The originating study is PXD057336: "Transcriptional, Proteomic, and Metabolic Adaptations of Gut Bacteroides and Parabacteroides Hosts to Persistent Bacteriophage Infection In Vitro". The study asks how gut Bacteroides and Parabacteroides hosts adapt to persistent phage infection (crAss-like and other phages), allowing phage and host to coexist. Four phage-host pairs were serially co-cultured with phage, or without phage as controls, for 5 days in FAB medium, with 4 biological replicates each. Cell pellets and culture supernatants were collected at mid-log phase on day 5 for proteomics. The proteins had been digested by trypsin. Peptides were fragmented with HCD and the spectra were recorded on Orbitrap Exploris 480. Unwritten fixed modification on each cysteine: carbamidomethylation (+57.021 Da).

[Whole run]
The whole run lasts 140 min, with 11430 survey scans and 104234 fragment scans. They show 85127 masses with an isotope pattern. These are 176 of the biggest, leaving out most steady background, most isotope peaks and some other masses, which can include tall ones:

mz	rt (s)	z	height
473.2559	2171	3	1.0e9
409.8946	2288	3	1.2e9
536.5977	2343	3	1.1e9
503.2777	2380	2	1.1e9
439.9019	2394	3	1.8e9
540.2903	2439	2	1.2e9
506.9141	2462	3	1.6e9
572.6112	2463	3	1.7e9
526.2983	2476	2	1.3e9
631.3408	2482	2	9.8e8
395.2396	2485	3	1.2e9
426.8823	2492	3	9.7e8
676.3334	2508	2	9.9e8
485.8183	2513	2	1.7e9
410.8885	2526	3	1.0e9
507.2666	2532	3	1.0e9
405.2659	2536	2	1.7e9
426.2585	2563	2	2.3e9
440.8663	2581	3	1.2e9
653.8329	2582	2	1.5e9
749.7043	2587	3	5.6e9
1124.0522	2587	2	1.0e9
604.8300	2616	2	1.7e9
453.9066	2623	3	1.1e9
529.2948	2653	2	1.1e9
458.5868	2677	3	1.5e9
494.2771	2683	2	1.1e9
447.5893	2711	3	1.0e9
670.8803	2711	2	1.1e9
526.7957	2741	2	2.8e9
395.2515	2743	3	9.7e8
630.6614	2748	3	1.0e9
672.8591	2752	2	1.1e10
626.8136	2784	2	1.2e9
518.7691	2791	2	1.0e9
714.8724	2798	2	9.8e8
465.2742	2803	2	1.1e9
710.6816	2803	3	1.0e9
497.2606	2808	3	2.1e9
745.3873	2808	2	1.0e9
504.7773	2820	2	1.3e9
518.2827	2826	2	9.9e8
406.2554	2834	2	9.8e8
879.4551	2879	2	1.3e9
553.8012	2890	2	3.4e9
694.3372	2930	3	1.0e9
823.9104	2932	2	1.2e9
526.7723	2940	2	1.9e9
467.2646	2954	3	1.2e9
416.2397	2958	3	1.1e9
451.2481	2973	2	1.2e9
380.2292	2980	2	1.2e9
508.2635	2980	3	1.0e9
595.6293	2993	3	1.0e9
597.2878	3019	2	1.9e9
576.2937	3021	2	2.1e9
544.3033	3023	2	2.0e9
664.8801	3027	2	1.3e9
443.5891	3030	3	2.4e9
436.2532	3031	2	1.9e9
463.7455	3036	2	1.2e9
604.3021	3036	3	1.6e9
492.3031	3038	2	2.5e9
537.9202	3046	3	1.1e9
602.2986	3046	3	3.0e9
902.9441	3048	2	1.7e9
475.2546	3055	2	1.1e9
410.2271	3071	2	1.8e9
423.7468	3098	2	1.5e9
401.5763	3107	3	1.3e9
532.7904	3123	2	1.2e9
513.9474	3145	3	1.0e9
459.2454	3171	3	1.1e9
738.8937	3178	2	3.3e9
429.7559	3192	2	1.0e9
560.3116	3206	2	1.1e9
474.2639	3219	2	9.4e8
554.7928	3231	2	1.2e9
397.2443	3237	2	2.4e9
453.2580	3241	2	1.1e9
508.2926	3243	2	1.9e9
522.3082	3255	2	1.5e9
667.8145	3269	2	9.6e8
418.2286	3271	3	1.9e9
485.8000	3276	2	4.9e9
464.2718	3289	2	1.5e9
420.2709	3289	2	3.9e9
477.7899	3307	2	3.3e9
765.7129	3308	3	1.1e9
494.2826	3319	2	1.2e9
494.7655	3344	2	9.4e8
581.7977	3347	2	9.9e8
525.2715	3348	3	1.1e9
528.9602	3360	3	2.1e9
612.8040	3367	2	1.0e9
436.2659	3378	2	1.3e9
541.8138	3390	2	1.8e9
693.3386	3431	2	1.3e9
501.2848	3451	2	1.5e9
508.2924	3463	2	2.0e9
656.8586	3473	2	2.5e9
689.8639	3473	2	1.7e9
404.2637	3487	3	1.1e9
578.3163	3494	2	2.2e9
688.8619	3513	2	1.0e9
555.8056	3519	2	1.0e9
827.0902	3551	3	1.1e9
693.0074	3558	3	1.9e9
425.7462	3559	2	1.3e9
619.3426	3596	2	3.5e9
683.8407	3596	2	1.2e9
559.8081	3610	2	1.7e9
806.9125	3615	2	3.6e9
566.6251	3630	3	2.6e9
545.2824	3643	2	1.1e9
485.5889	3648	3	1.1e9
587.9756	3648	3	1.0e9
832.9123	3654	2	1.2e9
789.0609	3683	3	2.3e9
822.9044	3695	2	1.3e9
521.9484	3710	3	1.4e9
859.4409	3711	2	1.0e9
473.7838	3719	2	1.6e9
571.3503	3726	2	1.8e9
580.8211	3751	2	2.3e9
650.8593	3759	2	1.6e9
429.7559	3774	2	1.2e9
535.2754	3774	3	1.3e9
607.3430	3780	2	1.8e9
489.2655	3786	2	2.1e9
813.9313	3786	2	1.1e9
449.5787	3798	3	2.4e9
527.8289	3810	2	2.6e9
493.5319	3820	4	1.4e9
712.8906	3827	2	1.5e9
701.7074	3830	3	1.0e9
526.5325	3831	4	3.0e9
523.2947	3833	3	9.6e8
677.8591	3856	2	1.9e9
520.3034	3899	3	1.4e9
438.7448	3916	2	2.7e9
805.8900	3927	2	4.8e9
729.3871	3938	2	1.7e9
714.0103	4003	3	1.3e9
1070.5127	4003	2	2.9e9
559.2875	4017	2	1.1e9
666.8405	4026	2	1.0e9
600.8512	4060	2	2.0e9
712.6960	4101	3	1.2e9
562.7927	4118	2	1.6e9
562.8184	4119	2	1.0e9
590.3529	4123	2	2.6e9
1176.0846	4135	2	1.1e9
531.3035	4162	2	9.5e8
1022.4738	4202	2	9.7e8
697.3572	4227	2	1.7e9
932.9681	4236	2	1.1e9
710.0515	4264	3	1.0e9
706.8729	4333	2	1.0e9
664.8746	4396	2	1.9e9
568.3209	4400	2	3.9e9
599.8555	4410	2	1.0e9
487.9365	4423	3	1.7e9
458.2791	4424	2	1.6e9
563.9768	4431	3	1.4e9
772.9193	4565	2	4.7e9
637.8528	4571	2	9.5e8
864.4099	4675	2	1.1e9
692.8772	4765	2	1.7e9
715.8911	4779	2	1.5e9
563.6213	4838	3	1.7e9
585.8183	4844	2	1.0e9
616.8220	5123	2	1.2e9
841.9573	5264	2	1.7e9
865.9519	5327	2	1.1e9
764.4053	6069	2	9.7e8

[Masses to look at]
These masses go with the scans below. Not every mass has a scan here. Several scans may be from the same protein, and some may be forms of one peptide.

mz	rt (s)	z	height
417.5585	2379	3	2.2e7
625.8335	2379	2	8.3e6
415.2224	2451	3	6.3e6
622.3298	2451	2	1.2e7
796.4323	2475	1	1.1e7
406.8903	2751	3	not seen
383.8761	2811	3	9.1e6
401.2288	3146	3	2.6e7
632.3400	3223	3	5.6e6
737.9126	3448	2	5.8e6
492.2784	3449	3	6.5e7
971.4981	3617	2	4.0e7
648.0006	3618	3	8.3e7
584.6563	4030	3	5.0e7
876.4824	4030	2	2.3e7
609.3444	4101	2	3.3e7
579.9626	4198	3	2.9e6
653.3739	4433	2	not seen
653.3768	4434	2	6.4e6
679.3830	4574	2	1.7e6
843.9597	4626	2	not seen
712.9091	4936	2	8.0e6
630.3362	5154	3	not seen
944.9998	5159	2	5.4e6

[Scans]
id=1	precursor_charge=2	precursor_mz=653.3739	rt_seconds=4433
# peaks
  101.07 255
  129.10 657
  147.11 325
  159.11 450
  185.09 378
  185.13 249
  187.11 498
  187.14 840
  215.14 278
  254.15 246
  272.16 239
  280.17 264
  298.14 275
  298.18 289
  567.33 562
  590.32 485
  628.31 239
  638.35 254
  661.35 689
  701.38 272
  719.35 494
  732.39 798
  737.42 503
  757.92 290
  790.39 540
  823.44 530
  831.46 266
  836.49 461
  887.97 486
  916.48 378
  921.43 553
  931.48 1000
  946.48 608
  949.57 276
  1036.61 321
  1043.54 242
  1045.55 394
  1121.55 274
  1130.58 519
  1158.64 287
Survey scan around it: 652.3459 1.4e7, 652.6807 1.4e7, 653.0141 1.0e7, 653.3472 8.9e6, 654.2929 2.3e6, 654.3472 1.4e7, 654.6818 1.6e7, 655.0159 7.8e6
Interpretation: ATPSLVVYNLTK
Confidence in the match: 99%
From: DUF4623 domain-containing protein (BILFYP9_04241, A0A6N2X5K9, Bacteroides intestinalis)
Annotation: 129.10 is y_1-H2O, 147.11 is y_1, 567.33 is y_10 2+, 638.35 is y_5, 737.42 is y_6, 831.46 is b_8, 836.49 is y_7, 949.57 is y_8, 1036.61 is y_9
Probably co-isolated: VSEMIDKLVDVAAAEKDK (3+, m/z 654.35): 187.11 is b_2, 590.32 is y_5, 661.35 is y_6, 732.39 is y_7, 916.48 is b_8, 946.48 is y_9, 1045.55 is y_10, 1130.58 is b_10, 1158.64 is y_11

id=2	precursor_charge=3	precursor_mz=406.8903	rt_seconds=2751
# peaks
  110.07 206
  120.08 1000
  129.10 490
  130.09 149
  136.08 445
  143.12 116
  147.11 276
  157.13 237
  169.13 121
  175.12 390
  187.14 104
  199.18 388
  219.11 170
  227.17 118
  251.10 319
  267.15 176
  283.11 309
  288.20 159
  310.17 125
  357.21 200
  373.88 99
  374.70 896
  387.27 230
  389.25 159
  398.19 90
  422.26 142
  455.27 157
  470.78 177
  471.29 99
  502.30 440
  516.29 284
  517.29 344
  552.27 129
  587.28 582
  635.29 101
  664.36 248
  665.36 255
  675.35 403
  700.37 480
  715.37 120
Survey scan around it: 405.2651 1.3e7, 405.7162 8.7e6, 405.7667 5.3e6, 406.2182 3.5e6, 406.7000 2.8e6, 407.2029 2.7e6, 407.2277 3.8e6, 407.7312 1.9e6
Interpretation: DYYFKLNKK
Confidence in the match: 20%
Also possible: N[Deamidated]M[Oxidation]IAQDIIKR - 5%
Annotation for the leading candidate: 120.08 is imm. F, 129.10 is y_1-H2O, 130.09 is y_1-NH3, 136.08 is imm. Y, 147.11 is y_1, 251.10 is a_2, 389.25 is y_3, 470.78 is y_7 2+

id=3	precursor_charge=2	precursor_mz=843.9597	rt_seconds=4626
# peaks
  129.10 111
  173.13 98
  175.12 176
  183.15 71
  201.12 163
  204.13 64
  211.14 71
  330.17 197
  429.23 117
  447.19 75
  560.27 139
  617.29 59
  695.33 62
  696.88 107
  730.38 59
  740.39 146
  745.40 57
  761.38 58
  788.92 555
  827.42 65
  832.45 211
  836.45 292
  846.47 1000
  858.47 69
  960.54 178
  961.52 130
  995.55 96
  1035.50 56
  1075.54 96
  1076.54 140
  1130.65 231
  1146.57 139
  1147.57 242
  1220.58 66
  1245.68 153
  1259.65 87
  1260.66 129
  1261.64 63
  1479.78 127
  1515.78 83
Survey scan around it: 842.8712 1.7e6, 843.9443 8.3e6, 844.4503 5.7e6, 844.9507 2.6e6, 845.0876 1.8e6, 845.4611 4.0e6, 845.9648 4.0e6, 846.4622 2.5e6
Interpretation: none found

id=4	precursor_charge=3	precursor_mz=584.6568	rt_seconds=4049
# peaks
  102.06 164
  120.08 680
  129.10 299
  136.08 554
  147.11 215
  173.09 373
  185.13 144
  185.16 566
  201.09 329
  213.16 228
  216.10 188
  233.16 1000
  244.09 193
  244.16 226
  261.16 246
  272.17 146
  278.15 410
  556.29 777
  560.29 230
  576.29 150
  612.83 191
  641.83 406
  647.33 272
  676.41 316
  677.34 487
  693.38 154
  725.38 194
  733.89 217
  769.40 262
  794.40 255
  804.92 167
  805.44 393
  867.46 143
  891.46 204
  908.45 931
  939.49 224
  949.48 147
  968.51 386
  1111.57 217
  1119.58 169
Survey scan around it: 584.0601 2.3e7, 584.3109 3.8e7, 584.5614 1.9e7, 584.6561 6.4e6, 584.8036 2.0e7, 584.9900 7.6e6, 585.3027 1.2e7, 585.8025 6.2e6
Interpretation: EATILIPAGEIKDEPR
Confidence in the match: 90%
From: beta-N-acetylhexosaminidase (DWZ32_01570, A0AB37MFR0, Bacteroides intestinalis)
Annotation: 102.06 is a_1, 173.09 is a_2, 201.09 is b_2, 272.17 is y_2, 556.29 is y_10 2+, 612.83 is y_11 2+, 1111.57 is y_10
Probably co-isolated: IVNEPTAAALAYGIDKANKDMK (4+, m/z 584.06): 147.11 is y_1, 213.16 is b_2, 278.15 is y_2, 725.38 is b_7, 867.46 is b_9, 949.48 is y_8, 1119.58 is y_10

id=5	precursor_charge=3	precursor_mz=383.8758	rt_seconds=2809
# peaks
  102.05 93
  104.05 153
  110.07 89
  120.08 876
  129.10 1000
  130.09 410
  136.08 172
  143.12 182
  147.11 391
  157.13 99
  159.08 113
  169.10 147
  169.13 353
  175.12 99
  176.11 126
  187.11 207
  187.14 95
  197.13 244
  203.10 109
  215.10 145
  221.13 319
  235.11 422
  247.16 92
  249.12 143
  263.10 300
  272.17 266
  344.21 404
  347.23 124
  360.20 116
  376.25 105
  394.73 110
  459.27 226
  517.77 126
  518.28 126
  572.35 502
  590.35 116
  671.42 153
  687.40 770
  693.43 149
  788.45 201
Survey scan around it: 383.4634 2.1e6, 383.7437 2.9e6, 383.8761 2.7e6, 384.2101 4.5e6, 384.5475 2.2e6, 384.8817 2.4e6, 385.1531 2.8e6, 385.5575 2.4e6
Interpretation: VDFTPDVTKK
Confidence in the match: 99%
From: beta-N-acetylhexosaminidase (DWZ32_01570, A0AB37MFR0, Bacteroides intestinalis)
Annotation: 120.08 is imm. F, 129.10 is y_1-H2O, 130.09 is y_1-NH3, 147.11 is y_1, 187.11 is a_2, 215.10 is b_2, 221.13 is internal FT-CO, 235.11 is internal DF-CO, 249.12 is internal FT, 263.10 is internal DF, 344.21 is y_6 2+, 376.25 is y_3, 394.73 is y_7 2+, 590.35 is y_5, 687.40 is y_6, 788.45 is y_7

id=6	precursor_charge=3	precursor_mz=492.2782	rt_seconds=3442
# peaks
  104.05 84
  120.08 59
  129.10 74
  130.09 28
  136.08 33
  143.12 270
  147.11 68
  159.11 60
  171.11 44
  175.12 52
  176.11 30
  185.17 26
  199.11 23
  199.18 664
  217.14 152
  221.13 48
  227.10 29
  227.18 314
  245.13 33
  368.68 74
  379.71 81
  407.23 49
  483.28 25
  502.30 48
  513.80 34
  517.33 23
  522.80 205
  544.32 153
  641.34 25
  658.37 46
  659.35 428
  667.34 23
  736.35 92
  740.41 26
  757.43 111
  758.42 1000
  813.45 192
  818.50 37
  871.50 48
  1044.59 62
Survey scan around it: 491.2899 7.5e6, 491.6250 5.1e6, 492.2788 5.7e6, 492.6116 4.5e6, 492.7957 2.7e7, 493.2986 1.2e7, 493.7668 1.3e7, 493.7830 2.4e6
Interpretation: MLSVPETTVIKEK
Confidence in the match: 90%
From: PDZ domain-containing protein (EAJ06_00575, A0A4Q5HKF6, Bacteroides intestinalis)
Annotation: 104.05 is imm. M, 129.10 is y_1-H2O, 130.09 is y_1-NH3, 147.11 is y_1, 217.14 is a_2, 245.13 is b_2, 513.80 is y_9-H2O 2+, 517.33 is y_4, 522.80 is y_9 2+, 818.50 is y_7, 1044.59 is y_9

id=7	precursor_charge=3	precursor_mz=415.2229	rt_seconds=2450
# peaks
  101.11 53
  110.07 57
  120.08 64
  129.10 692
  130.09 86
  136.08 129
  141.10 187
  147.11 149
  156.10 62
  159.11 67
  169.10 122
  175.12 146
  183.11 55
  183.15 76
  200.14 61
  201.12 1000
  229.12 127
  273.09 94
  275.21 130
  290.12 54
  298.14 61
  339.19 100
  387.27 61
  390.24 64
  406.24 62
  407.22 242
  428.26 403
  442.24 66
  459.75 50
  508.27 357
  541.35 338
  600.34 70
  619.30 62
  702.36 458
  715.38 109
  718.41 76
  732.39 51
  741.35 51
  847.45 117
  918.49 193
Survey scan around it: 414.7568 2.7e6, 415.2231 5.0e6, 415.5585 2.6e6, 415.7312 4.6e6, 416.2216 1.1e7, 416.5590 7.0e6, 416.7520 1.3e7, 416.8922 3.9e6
Interpretation: DIPAETNIDKK
Confidence in the match: 99%
From: beta-N-acetylhexosaminidase (DWZ32_01570, A0AB37MFR0, Bacteroides intestinalis)
Annotation: 101.11 is imm. K, 129.10 is y_1-H2O, 130.09 is y_1-NH3, 147.11 is y_1, 201.12 is a_2, 229.12 is b_2, 275.21 is y_2, 298.14 is internal PAE, 339.19 is y_9 3+, 390.24 is y_3, 459.75 is y_8 2+, 508.27 is y_9 2+, 718.41 is y_6, 741.35 is b_7, 847.45 is y_7, 918.49 is y_8

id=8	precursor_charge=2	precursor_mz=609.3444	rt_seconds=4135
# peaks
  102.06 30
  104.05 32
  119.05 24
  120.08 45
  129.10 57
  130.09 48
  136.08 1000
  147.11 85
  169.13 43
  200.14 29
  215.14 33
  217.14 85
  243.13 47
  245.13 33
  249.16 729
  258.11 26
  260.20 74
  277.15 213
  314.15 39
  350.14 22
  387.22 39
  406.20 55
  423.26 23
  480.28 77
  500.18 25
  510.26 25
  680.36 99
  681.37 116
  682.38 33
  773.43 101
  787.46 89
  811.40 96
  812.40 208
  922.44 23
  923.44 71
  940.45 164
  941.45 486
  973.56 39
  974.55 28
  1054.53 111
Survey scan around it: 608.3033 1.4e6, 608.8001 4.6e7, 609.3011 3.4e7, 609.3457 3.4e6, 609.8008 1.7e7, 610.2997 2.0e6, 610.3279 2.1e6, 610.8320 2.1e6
Compared with scan 6, this peptide measures about 257.14 Da lighter. The peaks in common include scan 6's b_2 and y_1. Shifted by that mass: scan 6's y_4 to 260.20 (y_2 here), y_9 to 787.46 (y_7 here).
Interpretation: MLSVPETTVIK
Confidence in the match: 90%
From: PDZ domain-containing protein (EAJ06_00575, A0A4Q5HKF6, Bacteroides intestinalis)
Annotation: 102.06 is imm. E, 104.05 is imm. M, 129.10 is y_1-H2O, 130.09 is y_1-NH3, 147.11 is y_1, 217.14 is a_2, 245.13 is b_2, 260.20 is y_2, 314.15 is b_3-H2O, 787.46 is y_7, 973.56 is y_9
Probably co-isolated: YLEMAEGYIK (2+, m/z 608.80): 277.15 is b_2, 406.20 is b_3, 423.26 is y_3, 480.28 is y_4, 680.36 is y_6, 811.40 is y_7, 940.45 is y_8

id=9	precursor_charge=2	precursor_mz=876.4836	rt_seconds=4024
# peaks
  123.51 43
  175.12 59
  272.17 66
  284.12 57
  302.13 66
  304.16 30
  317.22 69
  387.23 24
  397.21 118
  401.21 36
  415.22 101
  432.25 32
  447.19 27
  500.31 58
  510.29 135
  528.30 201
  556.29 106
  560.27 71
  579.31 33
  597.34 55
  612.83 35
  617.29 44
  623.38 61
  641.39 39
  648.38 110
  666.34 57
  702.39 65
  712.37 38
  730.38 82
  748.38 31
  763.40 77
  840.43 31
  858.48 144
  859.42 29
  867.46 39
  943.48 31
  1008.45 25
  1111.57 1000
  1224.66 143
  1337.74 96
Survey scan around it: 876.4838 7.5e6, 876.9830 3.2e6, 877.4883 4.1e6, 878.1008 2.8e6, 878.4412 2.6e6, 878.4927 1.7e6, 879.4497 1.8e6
The same neutral mass as scan 4, in a different charge state and at about the same time. The peaks in common include that scan's y_2, y_10, y_10 2+ and y_11 2+.
Interpretation: EATILIPAGEIKDEPR
Confidence in the match: 99%
From: beta-N-acetylhexosaminidase (DWZ32_01570, A0AB37MFR0, Bacteroides intestinalis)
Annotation: 175.12 is y_1, 272.17 is y_2, 284.12 is b_3-H2O, 302.13 is b_3, 387.23 is a_4, 397.21 is b_4-H2O, 401.21 is y_3, 415.22 is b_4, 500.31 is a_5, 510.29 is b_5-H2O, 528.30 is b_5, 556.29 is y_10 2+, 612.83 is y_11 2+, 623.38 is b_6-H2O, 641.39 is b_6, 943.48 is y_8, 1111.57 is y_10, 1224.66 is y_11, 1337.74 is y_12

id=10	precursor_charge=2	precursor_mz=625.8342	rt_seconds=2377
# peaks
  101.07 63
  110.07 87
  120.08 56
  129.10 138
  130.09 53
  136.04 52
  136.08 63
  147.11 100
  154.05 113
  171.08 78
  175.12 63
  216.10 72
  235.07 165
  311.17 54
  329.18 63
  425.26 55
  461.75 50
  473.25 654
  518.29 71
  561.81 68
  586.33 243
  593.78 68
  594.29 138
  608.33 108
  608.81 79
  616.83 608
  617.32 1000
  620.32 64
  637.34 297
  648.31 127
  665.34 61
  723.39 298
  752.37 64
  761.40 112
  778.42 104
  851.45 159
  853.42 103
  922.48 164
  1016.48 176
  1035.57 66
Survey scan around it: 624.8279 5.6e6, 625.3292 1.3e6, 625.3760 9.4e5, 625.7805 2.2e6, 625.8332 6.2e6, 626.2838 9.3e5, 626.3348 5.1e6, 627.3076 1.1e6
Interpretation: QSLAQHLPSGGR
Confidence in the match: 99%
From: Nucleotidyltransferase domain-containing protein (DWZ95_13470, A0A415N7F4, Bacteroides intestinalis)
Annotation: 101.07 is a_1, 110.07 is imm. H, 175.12 is y_1, 216.10 is b_2, 311.17 is b_3-H2O, 329.18 is b_3, 461.75 is y_9 2+, 473.25 is y_5, 518.29 is y_10 2+, 561.81 is y_11 2+, 586.33 is y_6, 616.83 is precursor-H2O 2+, 617.32 is precursor-NH3 2+, 648.31 is b_6-NH3, 665.34 is b_6, 723.39 is y_7, 761.40 is b_7-NH3, 778.42 is b_7, 851.45 is y_8, 922.48 is y_9, 1035.57 is y_10
Probably co-isolated: SM[Oxidation]YTDPDHLR (2+, m/z 625.78): 235.07 is b_2, 425.26 is y_3, 637.34 is y_5, 752.37 is y_6, 853.42 is y_7, 1016.48 is y_8

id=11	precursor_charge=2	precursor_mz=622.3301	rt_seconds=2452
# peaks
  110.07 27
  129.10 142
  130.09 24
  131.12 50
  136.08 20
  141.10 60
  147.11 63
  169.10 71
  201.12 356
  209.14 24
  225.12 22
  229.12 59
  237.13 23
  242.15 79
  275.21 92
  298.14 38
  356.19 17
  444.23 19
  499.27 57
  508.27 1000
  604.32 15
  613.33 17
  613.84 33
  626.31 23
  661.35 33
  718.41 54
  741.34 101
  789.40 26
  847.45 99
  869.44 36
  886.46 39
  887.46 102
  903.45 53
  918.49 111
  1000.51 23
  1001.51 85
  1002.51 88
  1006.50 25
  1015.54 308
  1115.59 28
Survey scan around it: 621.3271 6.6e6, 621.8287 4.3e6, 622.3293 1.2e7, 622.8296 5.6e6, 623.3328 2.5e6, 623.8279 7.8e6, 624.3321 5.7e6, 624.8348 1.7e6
Same neutral mass as scan 7, at another charge and at about the same time. Shared peaks include scan 7's b_2, b_7, y_1, y_2, y_6, y_7, y_8 and y_9 2+.
Interpretation: DIPAETNIDKK
Confidence in the match: 99%
From: beta-N-acetylhexosaminidase (DWZ32_01570, A0AB37MFR0, Bacteroides intestinalis)
Annotation: 129.10 is y_1-H2O, 130.09 is y_1-NH3, 141.10 is internal PA-CO, 147.11 is y_1, 169.10 is internal PA, 201.12 is a_2, 229.12 is b_2, 275.21 is y_2, 298.14 is internal PAE, 499.27 is y_9-H2O 2+, 508.27 is y_9 2+, 613.33 is precursor-H2O 2+, 626.31 is internal PAETNI, 718.41 is y_6, 741.34 is b_7, 847.45 is y_7, 918.49 is y_8, 1015.54 is y_9
Probably co-isolated: KLVNQGMIQGR (2+, m/z 622.35): 604.32 is y_5, 661.35 is y_6, 789.40 is y_7, 903.45 is y_8, 1002.51 is y_9, 1115.59 is y_10

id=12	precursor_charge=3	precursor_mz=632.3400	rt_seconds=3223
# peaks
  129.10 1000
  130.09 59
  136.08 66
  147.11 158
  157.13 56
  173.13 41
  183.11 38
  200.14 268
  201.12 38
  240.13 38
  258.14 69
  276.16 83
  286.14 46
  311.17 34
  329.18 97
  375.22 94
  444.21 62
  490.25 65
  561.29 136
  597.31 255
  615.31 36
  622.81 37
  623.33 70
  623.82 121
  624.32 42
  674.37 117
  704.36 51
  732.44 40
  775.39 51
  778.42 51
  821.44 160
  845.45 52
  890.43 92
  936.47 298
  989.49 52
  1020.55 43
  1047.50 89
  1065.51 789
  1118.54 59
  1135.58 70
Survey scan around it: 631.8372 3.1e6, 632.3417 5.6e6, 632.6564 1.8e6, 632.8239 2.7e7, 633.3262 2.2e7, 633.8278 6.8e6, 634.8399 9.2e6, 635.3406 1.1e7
Interpretation: no reliable match
Several fragments fit a peptide of similar m/z: AKEDFLADVEK (2+, m/z 632.82): 147.11 is y_1, 200.14 is b_2, 276.16 is y_2, 329.18 is b_3, 375.22 is y_3, 444.21 is b_4, 490.25 is y_4, 561.29 is y_5, 674.37 is y_6, 704.36 is b_6, 821.44 is y_7, 890.43 is b_8, 936.47 is y_8, 989.49 is b_9, 1065.51 is y_9, 1118.54 is b_10

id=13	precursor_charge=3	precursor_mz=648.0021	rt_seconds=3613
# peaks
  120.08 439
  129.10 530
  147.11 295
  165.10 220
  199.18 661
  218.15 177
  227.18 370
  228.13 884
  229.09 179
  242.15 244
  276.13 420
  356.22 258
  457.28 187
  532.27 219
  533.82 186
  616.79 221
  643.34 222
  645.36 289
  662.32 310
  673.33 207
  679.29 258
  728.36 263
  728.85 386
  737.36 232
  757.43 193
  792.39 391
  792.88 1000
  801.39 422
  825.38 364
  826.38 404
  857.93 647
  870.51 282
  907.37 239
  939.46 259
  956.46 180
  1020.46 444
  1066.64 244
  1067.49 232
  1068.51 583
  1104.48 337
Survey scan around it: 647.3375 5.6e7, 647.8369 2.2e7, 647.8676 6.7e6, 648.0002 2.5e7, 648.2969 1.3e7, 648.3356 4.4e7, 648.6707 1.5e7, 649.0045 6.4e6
Interpretation: GGIIQQLKDDNDLNEAAK
Confidence in the match: 99%
From: PDZ domain-containing protein (EAJ06_00575, A0A4Q5HKF6, Bacteroides intestinalis)
Annotation: 129.10 is y_1-H2O, 147.11 is y_1, 199.18 is internal II-CO, 218.15 is y_2, 227.18 is internal II, 228.13 is b_3, 242.15 is internal IQ, 532.27 is y_5, 616.79 is y_11 2+, 645.36 is y_6, 673.33 is y_12 2+, 728.36 is y_13-H2O 2+, 728.85 is y_13-NH3 2+, 737.36 is y_13 2+, 792.39 is y_14-H2O 2+, 792.88 is y_14-NH3 2+, 801.39 is y_14 2+, 857.93 is y_15 2+, 1104.48 is y_10

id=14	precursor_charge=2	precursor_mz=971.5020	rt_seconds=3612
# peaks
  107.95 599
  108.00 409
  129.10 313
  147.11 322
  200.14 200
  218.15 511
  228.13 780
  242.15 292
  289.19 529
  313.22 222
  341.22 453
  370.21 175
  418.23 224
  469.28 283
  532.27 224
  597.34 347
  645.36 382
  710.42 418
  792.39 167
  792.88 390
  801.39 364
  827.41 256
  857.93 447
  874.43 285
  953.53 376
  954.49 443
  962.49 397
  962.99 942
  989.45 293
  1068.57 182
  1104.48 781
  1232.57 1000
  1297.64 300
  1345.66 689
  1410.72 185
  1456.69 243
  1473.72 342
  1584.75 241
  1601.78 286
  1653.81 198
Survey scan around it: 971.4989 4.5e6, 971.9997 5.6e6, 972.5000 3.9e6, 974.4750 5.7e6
The same neutral mass as scan 13, at another charge and at about the same time. Recurring here: that scan's b_3, y_1, y_2, y_5, y_6, y_10, y_14 2+ and y_15 2+.
Interpretation: GGIIQQLKDDNDLNEAAK
Confidence in the match: 99%
From: PDZ domain-containing protein (EAJ06_00575, A0A4Q5HKF6, Bacteroides intestinalis)
Annotation: 129.10 is y_1-H2O, 147.11 is y_1, 200.14 is a_3, 218.15 is y_2, 228.13 is b_3, 242.15 is internal IQ, 289.19 is y_3, 313.22 is a_4, 341.22 is b_4, 370.21 is internal IQQ, 418.23 is y_4, 469.28 is b_5, 532.27 is y_5, 597.34 is b_6, 645.36 is y_6, 710.42 is b_7, 792.39 is y_14-H2O 2+, 792.88 is y_14-NH3 2+, 801.39 is y_14 2+, 827.41 is b_15 2+, 857.93 is y_15 2+, 874.43 is y_8, 962.49 is precursor-H2O 2+, 962.99 is precursor-NH3 2+, 989.45 is y_9, 1068.57 is b_10, 1104.48 is y_10, 1232.57 is y_11, 1297.64 is b_12, 1345.66 is y_12, 1410.72 is b_13, 1456.69 is y_13-NH3, 1473.72 is y_13, 1584.75 is y_14-NH3, 1601.78 is y_14, 1653.81 is b_15

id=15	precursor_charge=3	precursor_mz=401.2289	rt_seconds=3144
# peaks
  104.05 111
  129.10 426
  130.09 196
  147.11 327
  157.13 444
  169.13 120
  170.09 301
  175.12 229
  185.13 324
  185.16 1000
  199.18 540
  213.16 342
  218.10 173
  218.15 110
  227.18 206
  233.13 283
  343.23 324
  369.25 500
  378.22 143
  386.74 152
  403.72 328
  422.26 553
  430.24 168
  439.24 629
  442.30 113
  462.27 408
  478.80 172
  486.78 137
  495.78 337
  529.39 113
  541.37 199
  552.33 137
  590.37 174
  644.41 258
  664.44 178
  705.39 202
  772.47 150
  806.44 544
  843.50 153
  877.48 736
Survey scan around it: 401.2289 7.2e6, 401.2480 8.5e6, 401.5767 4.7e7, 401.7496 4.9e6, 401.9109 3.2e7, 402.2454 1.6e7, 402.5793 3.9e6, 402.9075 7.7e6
Interpretation: NMIAQDIIKR
Confidence in the match: 99%
From: PDZ domain-containing protein (EAJ06_00575, A0A4Q5HKF6, Bacteroides intestinalis)
Annotation: 104.05 is imm. M, 175.12 is y_1, 218.10 is a_2, 378.22 is y_6-NH3 2+, 386.74 is y_6 2+, 422.26 is y_7 2+, 478.80 is y_8 2+, 529.39 is y_4, 644.41 is y_5, 772.47 is y_6, 843.50 is y_7
Probably co-isolated: VLIATDKPFAK (3+, m/z 401.58): 147.11 is y_1, 213.16 is b_2, 218.15 is y_2, 462.27 is y_4, 590.37 is y_5, 705.39 is y_6, 806.44 is y_7, 877.48 is y_8

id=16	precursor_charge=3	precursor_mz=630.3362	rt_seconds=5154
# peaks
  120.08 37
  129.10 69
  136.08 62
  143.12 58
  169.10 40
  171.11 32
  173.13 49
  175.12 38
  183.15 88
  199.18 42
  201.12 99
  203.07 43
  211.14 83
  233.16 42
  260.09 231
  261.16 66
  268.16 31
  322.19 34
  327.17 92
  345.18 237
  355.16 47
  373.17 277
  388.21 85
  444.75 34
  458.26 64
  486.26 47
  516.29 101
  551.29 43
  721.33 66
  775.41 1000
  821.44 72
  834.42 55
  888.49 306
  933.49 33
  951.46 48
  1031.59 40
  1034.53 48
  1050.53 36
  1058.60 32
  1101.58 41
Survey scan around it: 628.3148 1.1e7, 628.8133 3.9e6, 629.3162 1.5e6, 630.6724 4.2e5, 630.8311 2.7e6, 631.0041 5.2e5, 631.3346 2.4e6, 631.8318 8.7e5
Interpretation: VYSLEPVPAVLTEEQSK
Confidence in the match: 90%
From: beta-N-acetylhexosaminidase (DWZ32_01570, A0AB37MFR0, Bacteroides intestinalis)
Annotation: 129.10 is y_1-H2O, 136.08 is imm. Y, 345.18 is y_3-NH3, 551.29 is y_10 2+, 721.33 is y_6, 834.42 is y_7, 933.49 is y_8, 1101.58 is y_10
Probably co-isolated: SDGIIPLNEFR (2+, m/z 630.83): 175.12 is y_1, 203.07 is b_2, 260.09 is b_3, 322.19 is y_2, 373.17 is b_4, 486.26 is b_5, 775.41 is y_6, 888.49 is y_7, 1058.60 is y_9

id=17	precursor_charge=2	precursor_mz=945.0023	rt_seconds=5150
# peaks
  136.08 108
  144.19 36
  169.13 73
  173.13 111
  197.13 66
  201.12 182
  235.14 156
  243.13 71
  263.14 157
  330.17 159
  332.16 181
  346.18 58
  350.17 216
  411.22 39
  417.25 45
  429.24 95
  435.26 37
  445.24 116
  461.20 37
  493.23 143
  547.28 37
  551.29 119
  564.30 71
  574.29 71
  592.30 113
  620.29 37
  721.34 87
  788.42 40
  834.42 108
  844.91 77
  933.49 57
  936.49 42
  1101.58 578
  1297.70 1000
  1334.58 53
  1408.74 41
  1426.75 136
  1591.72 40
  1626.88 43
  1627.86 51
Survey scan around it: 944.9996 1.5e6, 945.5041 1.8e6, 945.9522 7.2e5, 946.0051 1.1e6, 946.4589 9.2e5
The same neutral mass as scan 16, in a different charge state and at about the same time. Shared peaks include scan 16's y_6, y_7, y_8, y_10 and y_10 2+.
Interpretation: VYSLEPVPAVLTEEQSK
Confidence in the match: 99%
From: beta-N-acetylhexosaminidase (DWZ32_01570, A0AB37MFR0, Bacteroides intestinalis)
Annotation: 136.08 is imm. Y, 169.13 is internal PV-CO, 173.13 is internal SL-CO, 197.13 is internal PV, 201.12 is internal SL, 235.14 is a_2, 243.13 is internal LE, 263.14 is b_2, 330.17 is internal SLE, 332.16 is b_3-H2O, 350.17 is b_3, 445.24 is b_4-H2O, 493.23 is internal YSLE, 551.29 is y_10 2+, 564.30 is a_5, 574.29 is b_5-H2O, 592.30 is b_5, 620.29 is y_5, 721.34 is y_6, 788.42 is b_7, 834.42 is y_7, 933.49 is y_8, 1101.58 is y_10, 1297.70 is y_12, 1408.74 is y_13-H2O, 1426.75 is y_13

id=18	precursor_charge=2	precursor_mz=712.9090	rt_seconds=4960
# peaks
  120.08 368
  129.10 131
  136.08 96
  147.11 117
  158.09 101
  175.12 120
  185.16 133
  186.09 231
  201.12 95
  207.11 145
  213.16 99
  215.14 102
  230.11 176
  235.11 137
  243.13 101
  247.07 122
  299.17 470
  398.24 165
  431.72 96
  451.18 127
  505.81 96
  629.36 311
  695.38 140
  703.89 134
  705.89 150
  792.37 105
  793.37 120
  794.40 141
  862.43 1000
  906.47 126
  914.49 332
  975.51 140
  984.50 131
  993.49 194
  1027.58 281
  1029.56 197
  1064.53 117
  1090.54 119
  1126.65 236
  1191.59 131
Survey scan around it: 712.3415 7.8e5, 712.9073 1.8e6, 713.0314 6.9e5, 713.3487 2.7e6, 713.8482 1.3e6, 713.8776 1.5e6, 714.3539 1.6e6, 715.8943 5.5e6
Interpretation: NAIVLGLDPSIANK
Confidence in the match: 90%
From: beta-N-acetylhexosaminidase (DWZ32_01570, A0AB37MFR0, Bacteroides intestinalis)
Annotation: 129.10 is y_1-H2O, 147.11 is y_1, 158.09 is a_2, 186.09 is b_2, 299.17 is b_3, 398.24 is b_4, 629.36 is y_6, 914.49 is y_9, 1027.58 is y_10, 1126.65 is y_11
Probably co-isolated: FSTDLPEFAAAEK (2+, m/z 713.35): 235.11 is b_2, 451.18 is b_4, 862.43 is y_8, 975.51 is y_9, 1090.54 is y_10, 1191.59 is y_11

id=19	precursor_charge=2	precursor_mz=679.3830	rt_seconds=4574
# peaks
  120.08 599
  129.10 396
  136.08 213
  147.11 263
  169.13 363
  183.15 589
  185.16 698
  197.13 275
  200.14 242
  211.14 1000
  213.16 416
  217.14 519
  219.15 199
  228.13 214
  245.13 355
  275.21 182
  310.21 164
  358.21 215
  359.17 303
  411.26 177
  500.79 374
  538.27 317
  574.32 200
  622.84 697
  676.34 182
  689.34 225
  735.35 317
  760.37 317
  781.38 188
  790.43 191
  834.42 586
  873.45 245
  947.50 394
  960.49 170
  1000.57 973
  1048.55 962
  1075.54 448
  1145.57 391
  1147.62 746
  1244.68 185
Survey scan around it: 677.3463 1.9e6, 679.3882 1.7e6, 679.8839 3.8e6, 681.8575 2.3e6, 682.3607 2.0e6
Interpretation: LPVTLVDESLGSK
Confidence in the match: 99%
From: DUF4623 domain-containing protein (BILFYP9_04241, A0A6N2X5K9, Bacteroides intestinalis)
Annotation: 129.10 is y_1-H2O, 147.11 is y_1, 169.13 is internal PV-CO, 183.15 is a_2, 185.16 is internal LV-CO, 197.13 is internal PV, 211.14 is b_2, 213.16 is internal LV, 310.21 is b_3, 359.17 is y_7-H2O 2+, 411.26 is b_4, 574.32 is y_11 2+, 622.84 is y_12 2+, 735.35 is y_7, 834.42 is y_8, 947.50 is y_9, 1048.55 is y_10, 1147.62 is y_11, 1244.68 is y_12

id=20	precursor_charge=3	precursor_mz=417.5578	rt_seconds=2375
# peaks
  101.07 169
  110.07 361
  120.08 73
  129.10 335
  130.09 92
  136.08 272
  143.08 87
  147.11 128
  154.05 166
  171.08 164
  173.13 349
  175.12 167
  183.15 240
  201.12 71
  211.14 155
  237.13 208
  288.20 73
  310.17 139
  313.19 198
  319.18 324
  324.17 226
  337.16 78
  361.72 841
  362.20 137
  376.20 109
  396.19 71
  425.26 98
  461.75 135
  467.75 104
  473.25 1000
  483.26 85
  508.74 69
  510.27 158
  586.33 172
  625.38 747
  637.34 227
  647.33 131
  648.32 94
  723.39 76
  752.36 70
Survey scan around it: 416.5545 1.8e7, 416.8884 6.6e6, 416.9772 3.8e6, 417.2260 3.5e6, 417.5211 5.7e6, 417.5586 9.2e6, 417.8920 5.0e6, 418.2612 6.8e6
The same neutral mass as scan 10, at another charge and at about the same time. Recurring here: that scan's y_1, y_5, y_6, y_7 and y_9 2+.
Interpretation: QSLAQHLPSGGR
Confidence in the match: 99%
From: Nucleotidyltransferase domain-containing protein (DWZ95_13470, A0A415N7F4, Bacteroides intestinalis)
Annotation: 101.07 is a_1, 110.07 is imm. H, 175.12 is y_1, 237.13 is y_5 2+, 324.17 is b_6-H2O 2+, 337.16 is internal AQH, 362.20 is y_7 2+, 376.20 is y_4, 461.75 is y_9 2+, 473.25 is y_5, 510.27 is b_10 2+, 586.33 is y_6, 647.33 is b_6-H2O, 723.39 is y_7

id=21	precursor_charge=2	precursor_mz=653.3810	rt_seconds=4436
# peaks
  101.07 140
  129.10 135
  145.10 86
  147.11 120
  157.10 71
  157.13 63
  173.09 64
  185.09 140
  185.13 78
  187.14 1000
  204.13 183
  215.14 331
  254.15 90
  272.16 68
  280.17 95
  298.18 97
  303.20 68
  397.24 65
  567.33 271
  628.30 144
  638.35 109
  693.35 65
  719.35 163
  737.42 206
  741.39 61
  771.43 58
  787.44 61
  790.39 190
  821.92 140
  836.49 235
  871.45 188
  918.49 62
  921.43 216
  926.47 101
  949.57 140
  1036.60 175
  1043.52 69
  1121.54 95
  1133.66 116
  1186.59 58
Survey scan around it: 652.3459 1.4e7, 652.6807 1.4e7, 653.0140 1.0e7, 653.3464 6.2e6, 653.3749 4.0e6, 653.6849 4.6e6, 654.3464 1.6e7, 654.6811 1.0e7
The same precursor as scan 1 and at about the same time. The peaks in common include scan 1's y_1, y_5, y_6, y_7, y_8, y_9 and y_10 2+.
Interpretation: ATPSLVVYNLTK
Confidence in the match: 90%
From: DUF4623 domain-containing protein (BILFYP9_04241, A0A6N2X5K9, Bacteroides intestinalis)
Annotation: 129.10 is y_1-H2O, 145.10 is a_2, 147.11 is y_1, 173.09 is b_2, 280.17 is internal PSL-H2O, 298.18 is internal PSL, 397.24 is internal PSLV, 567.33 is y_10 2+, 638.35 is y_5, 737.42 is y_6, 836.49 is y_7, 949.57 is y_8, 1036.60 is y_9, 1133.66 is y_10
Probably co-isolated: IASIMAGEGMLGR (2+, m/z 653.34): 185.13 is b_2, 272.16 is b_3, 719.35 is y_7, 790.39 is y_8, 921.43 is y_9, 1121.54 is y_11

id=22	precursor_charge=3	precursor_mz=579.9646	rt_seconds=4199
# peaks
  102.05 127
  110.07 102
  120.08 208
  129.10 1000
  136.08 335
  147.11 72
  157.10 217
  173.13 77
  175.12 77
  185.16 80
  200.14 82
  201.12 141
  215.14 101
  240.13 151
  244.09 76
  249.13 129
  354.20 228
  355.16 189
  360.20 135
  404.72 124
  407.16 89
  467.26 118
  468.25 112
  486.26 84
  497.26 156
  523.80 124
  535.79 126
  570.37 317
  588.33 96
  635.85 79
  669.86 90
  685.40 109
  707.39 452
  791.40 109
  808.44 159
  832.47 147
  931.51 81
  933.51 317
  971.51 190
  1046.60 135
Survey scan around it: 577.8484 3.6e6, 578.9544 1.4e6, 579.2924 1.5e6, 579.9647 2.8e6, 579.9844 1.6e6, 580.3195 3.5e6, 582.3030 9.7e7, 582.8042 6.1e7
Interpretation: GVENYEITFDPVKAR
Confidence in the match: 99%
From: beta-N-acetylhexosaminidase (DWZ32_01570, A0AB37MFR0, Bacteroides intestinalis)
Annotation: 102.05 is imm. E, 120.08 is imm. F, 129.10 is a_2, 136.08 is imm. Y, 157.10 is b_2, 175.12 is y_1, 200.14 is internal KA, 215.14 is internal IT, 244.09 is internal EN, 407.16 is internal ENY, 467.26 is y_8 2+, 523.80 is y_9 2+, 570.37 is y_5, 588.33 is y_10 2+, 669.86 is y_11 2+, 685.40 is y_6, 791.40 is y_13 2+, 832.47 is y_7, 933.51 is y_8, 1046.60 is y_9

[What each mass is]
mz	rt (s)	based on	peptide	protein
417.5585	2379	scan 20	QSLAQHLPSGGR	Nucleotidyltransferase domain-containing protein (A0A415N7F4)
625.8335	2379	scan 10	QSLAQHLPSGGR	Nucleotidyltransferase domain-containing protein (A0A415N7F4)
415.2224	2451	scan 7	DIPAETNIDKK	beta-N-acetylhexosaminidase (A0AB37MFR0)
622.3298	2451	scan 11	DIPAETNIDKK	beta-N-acetylhexosaminidase (A0AB37MFR0)
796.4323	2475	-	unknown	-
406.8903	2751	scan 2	DYYFKLNKK (only a guess)	-
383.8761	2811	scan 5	VDFTPDVTKK	beta-N-acetylhexosaminidase (A0AB37MFR0)
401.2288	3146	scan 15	NMIAQDIIKR	PDZ domain-containing protein (A0A4Q5HKF6)
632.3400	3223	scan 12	unknown	-
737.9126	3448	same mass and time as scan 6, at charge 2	MLSVPETTVIKEK	PDZ domain-containing protein (A0A4Q5HKF6)
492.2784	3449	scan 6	MLSVPETTVIKEK	PDZ domain-containing protein (A0A4Q5HKF6)
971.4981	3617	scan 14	GGIIQQLKDDNDLNEAAK	PDZ domain-containing protein (A0A4Q5HKF6)
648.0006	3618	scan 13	GGIIQQLKDDNDLNEAAK	PDZ domain-containing protein (A0A4Q5HKF6)
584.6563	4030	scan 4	EATILIPAGEIKDEPR	beta-N-acetylhexosaminidase (A0AB37MFR0)
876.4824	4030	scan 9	EATILIPAGEIKDEPR	beta-N-acetylhexosaminidase (A0AB37MFR0)
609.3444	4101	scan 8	MLSVPETTVIK	PDZ domain-containing protein (A0A4Q5HKF6)
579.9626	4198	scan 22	GVENYEITFDPVKAR	beta-N-acetylhexosaminidase (A0AB37MFR0)
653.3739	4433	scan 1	ATPSLVVYNLTK	DUF4623 domain-containing protein (A0A6N2X5K9)
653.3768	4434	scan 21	ATPSLVVYNLTK	DUF4623 domain-containing protein (A0A6N2X5K9)
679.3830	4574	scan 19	LPVTLVDESLGSK	DUF4623 domain-containing protein (A0A6N2X5K9)
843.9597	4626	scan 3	unknown	-
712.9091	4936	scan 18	NAIVLGLDPSIANK	beta-N-acetylhexosaminidase (A0AB37MFR0)
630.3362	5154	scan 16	VYSLEPVPAVLTEEQSK	beta-N-acetylhexosaminidase (A0AB37MFR0)
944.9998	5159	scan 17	VYSLEPVPAVLTEEQSK	beta-N-acetylhexosaminidase (A0AB37MFR0)

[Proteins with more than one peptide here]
- Scans 1, 19 and 21: 2 peptides of DUF4623 domain-containing protein (BILFYP9_04241, A0A6N2X5K9, Bacteroides intestinalis). These scans cover residues 332-344 and 383-394 of its 470 residues.
- Scans 4, 5, 7, 9, 11, 16, 17, 18 and 22: 6 peptides of beta-N-acetylhexosaminidase (DWZ32_01570, A0AB37MFR0, Bacteroides intestinalis). These scans cover residues 94-107, 146-161, 458-474, 548-557 and 719-744 of its 777 residues.
- Scans 6, 8, 13, 14 and 15: 4 peptides of PDZ domain-containing protein (EAJ06_00575, A0A4Q5HKF6, Bacteroides intestinalis). These scans cover residues 506-515, 521-538 and 549-561 of its 585 residues.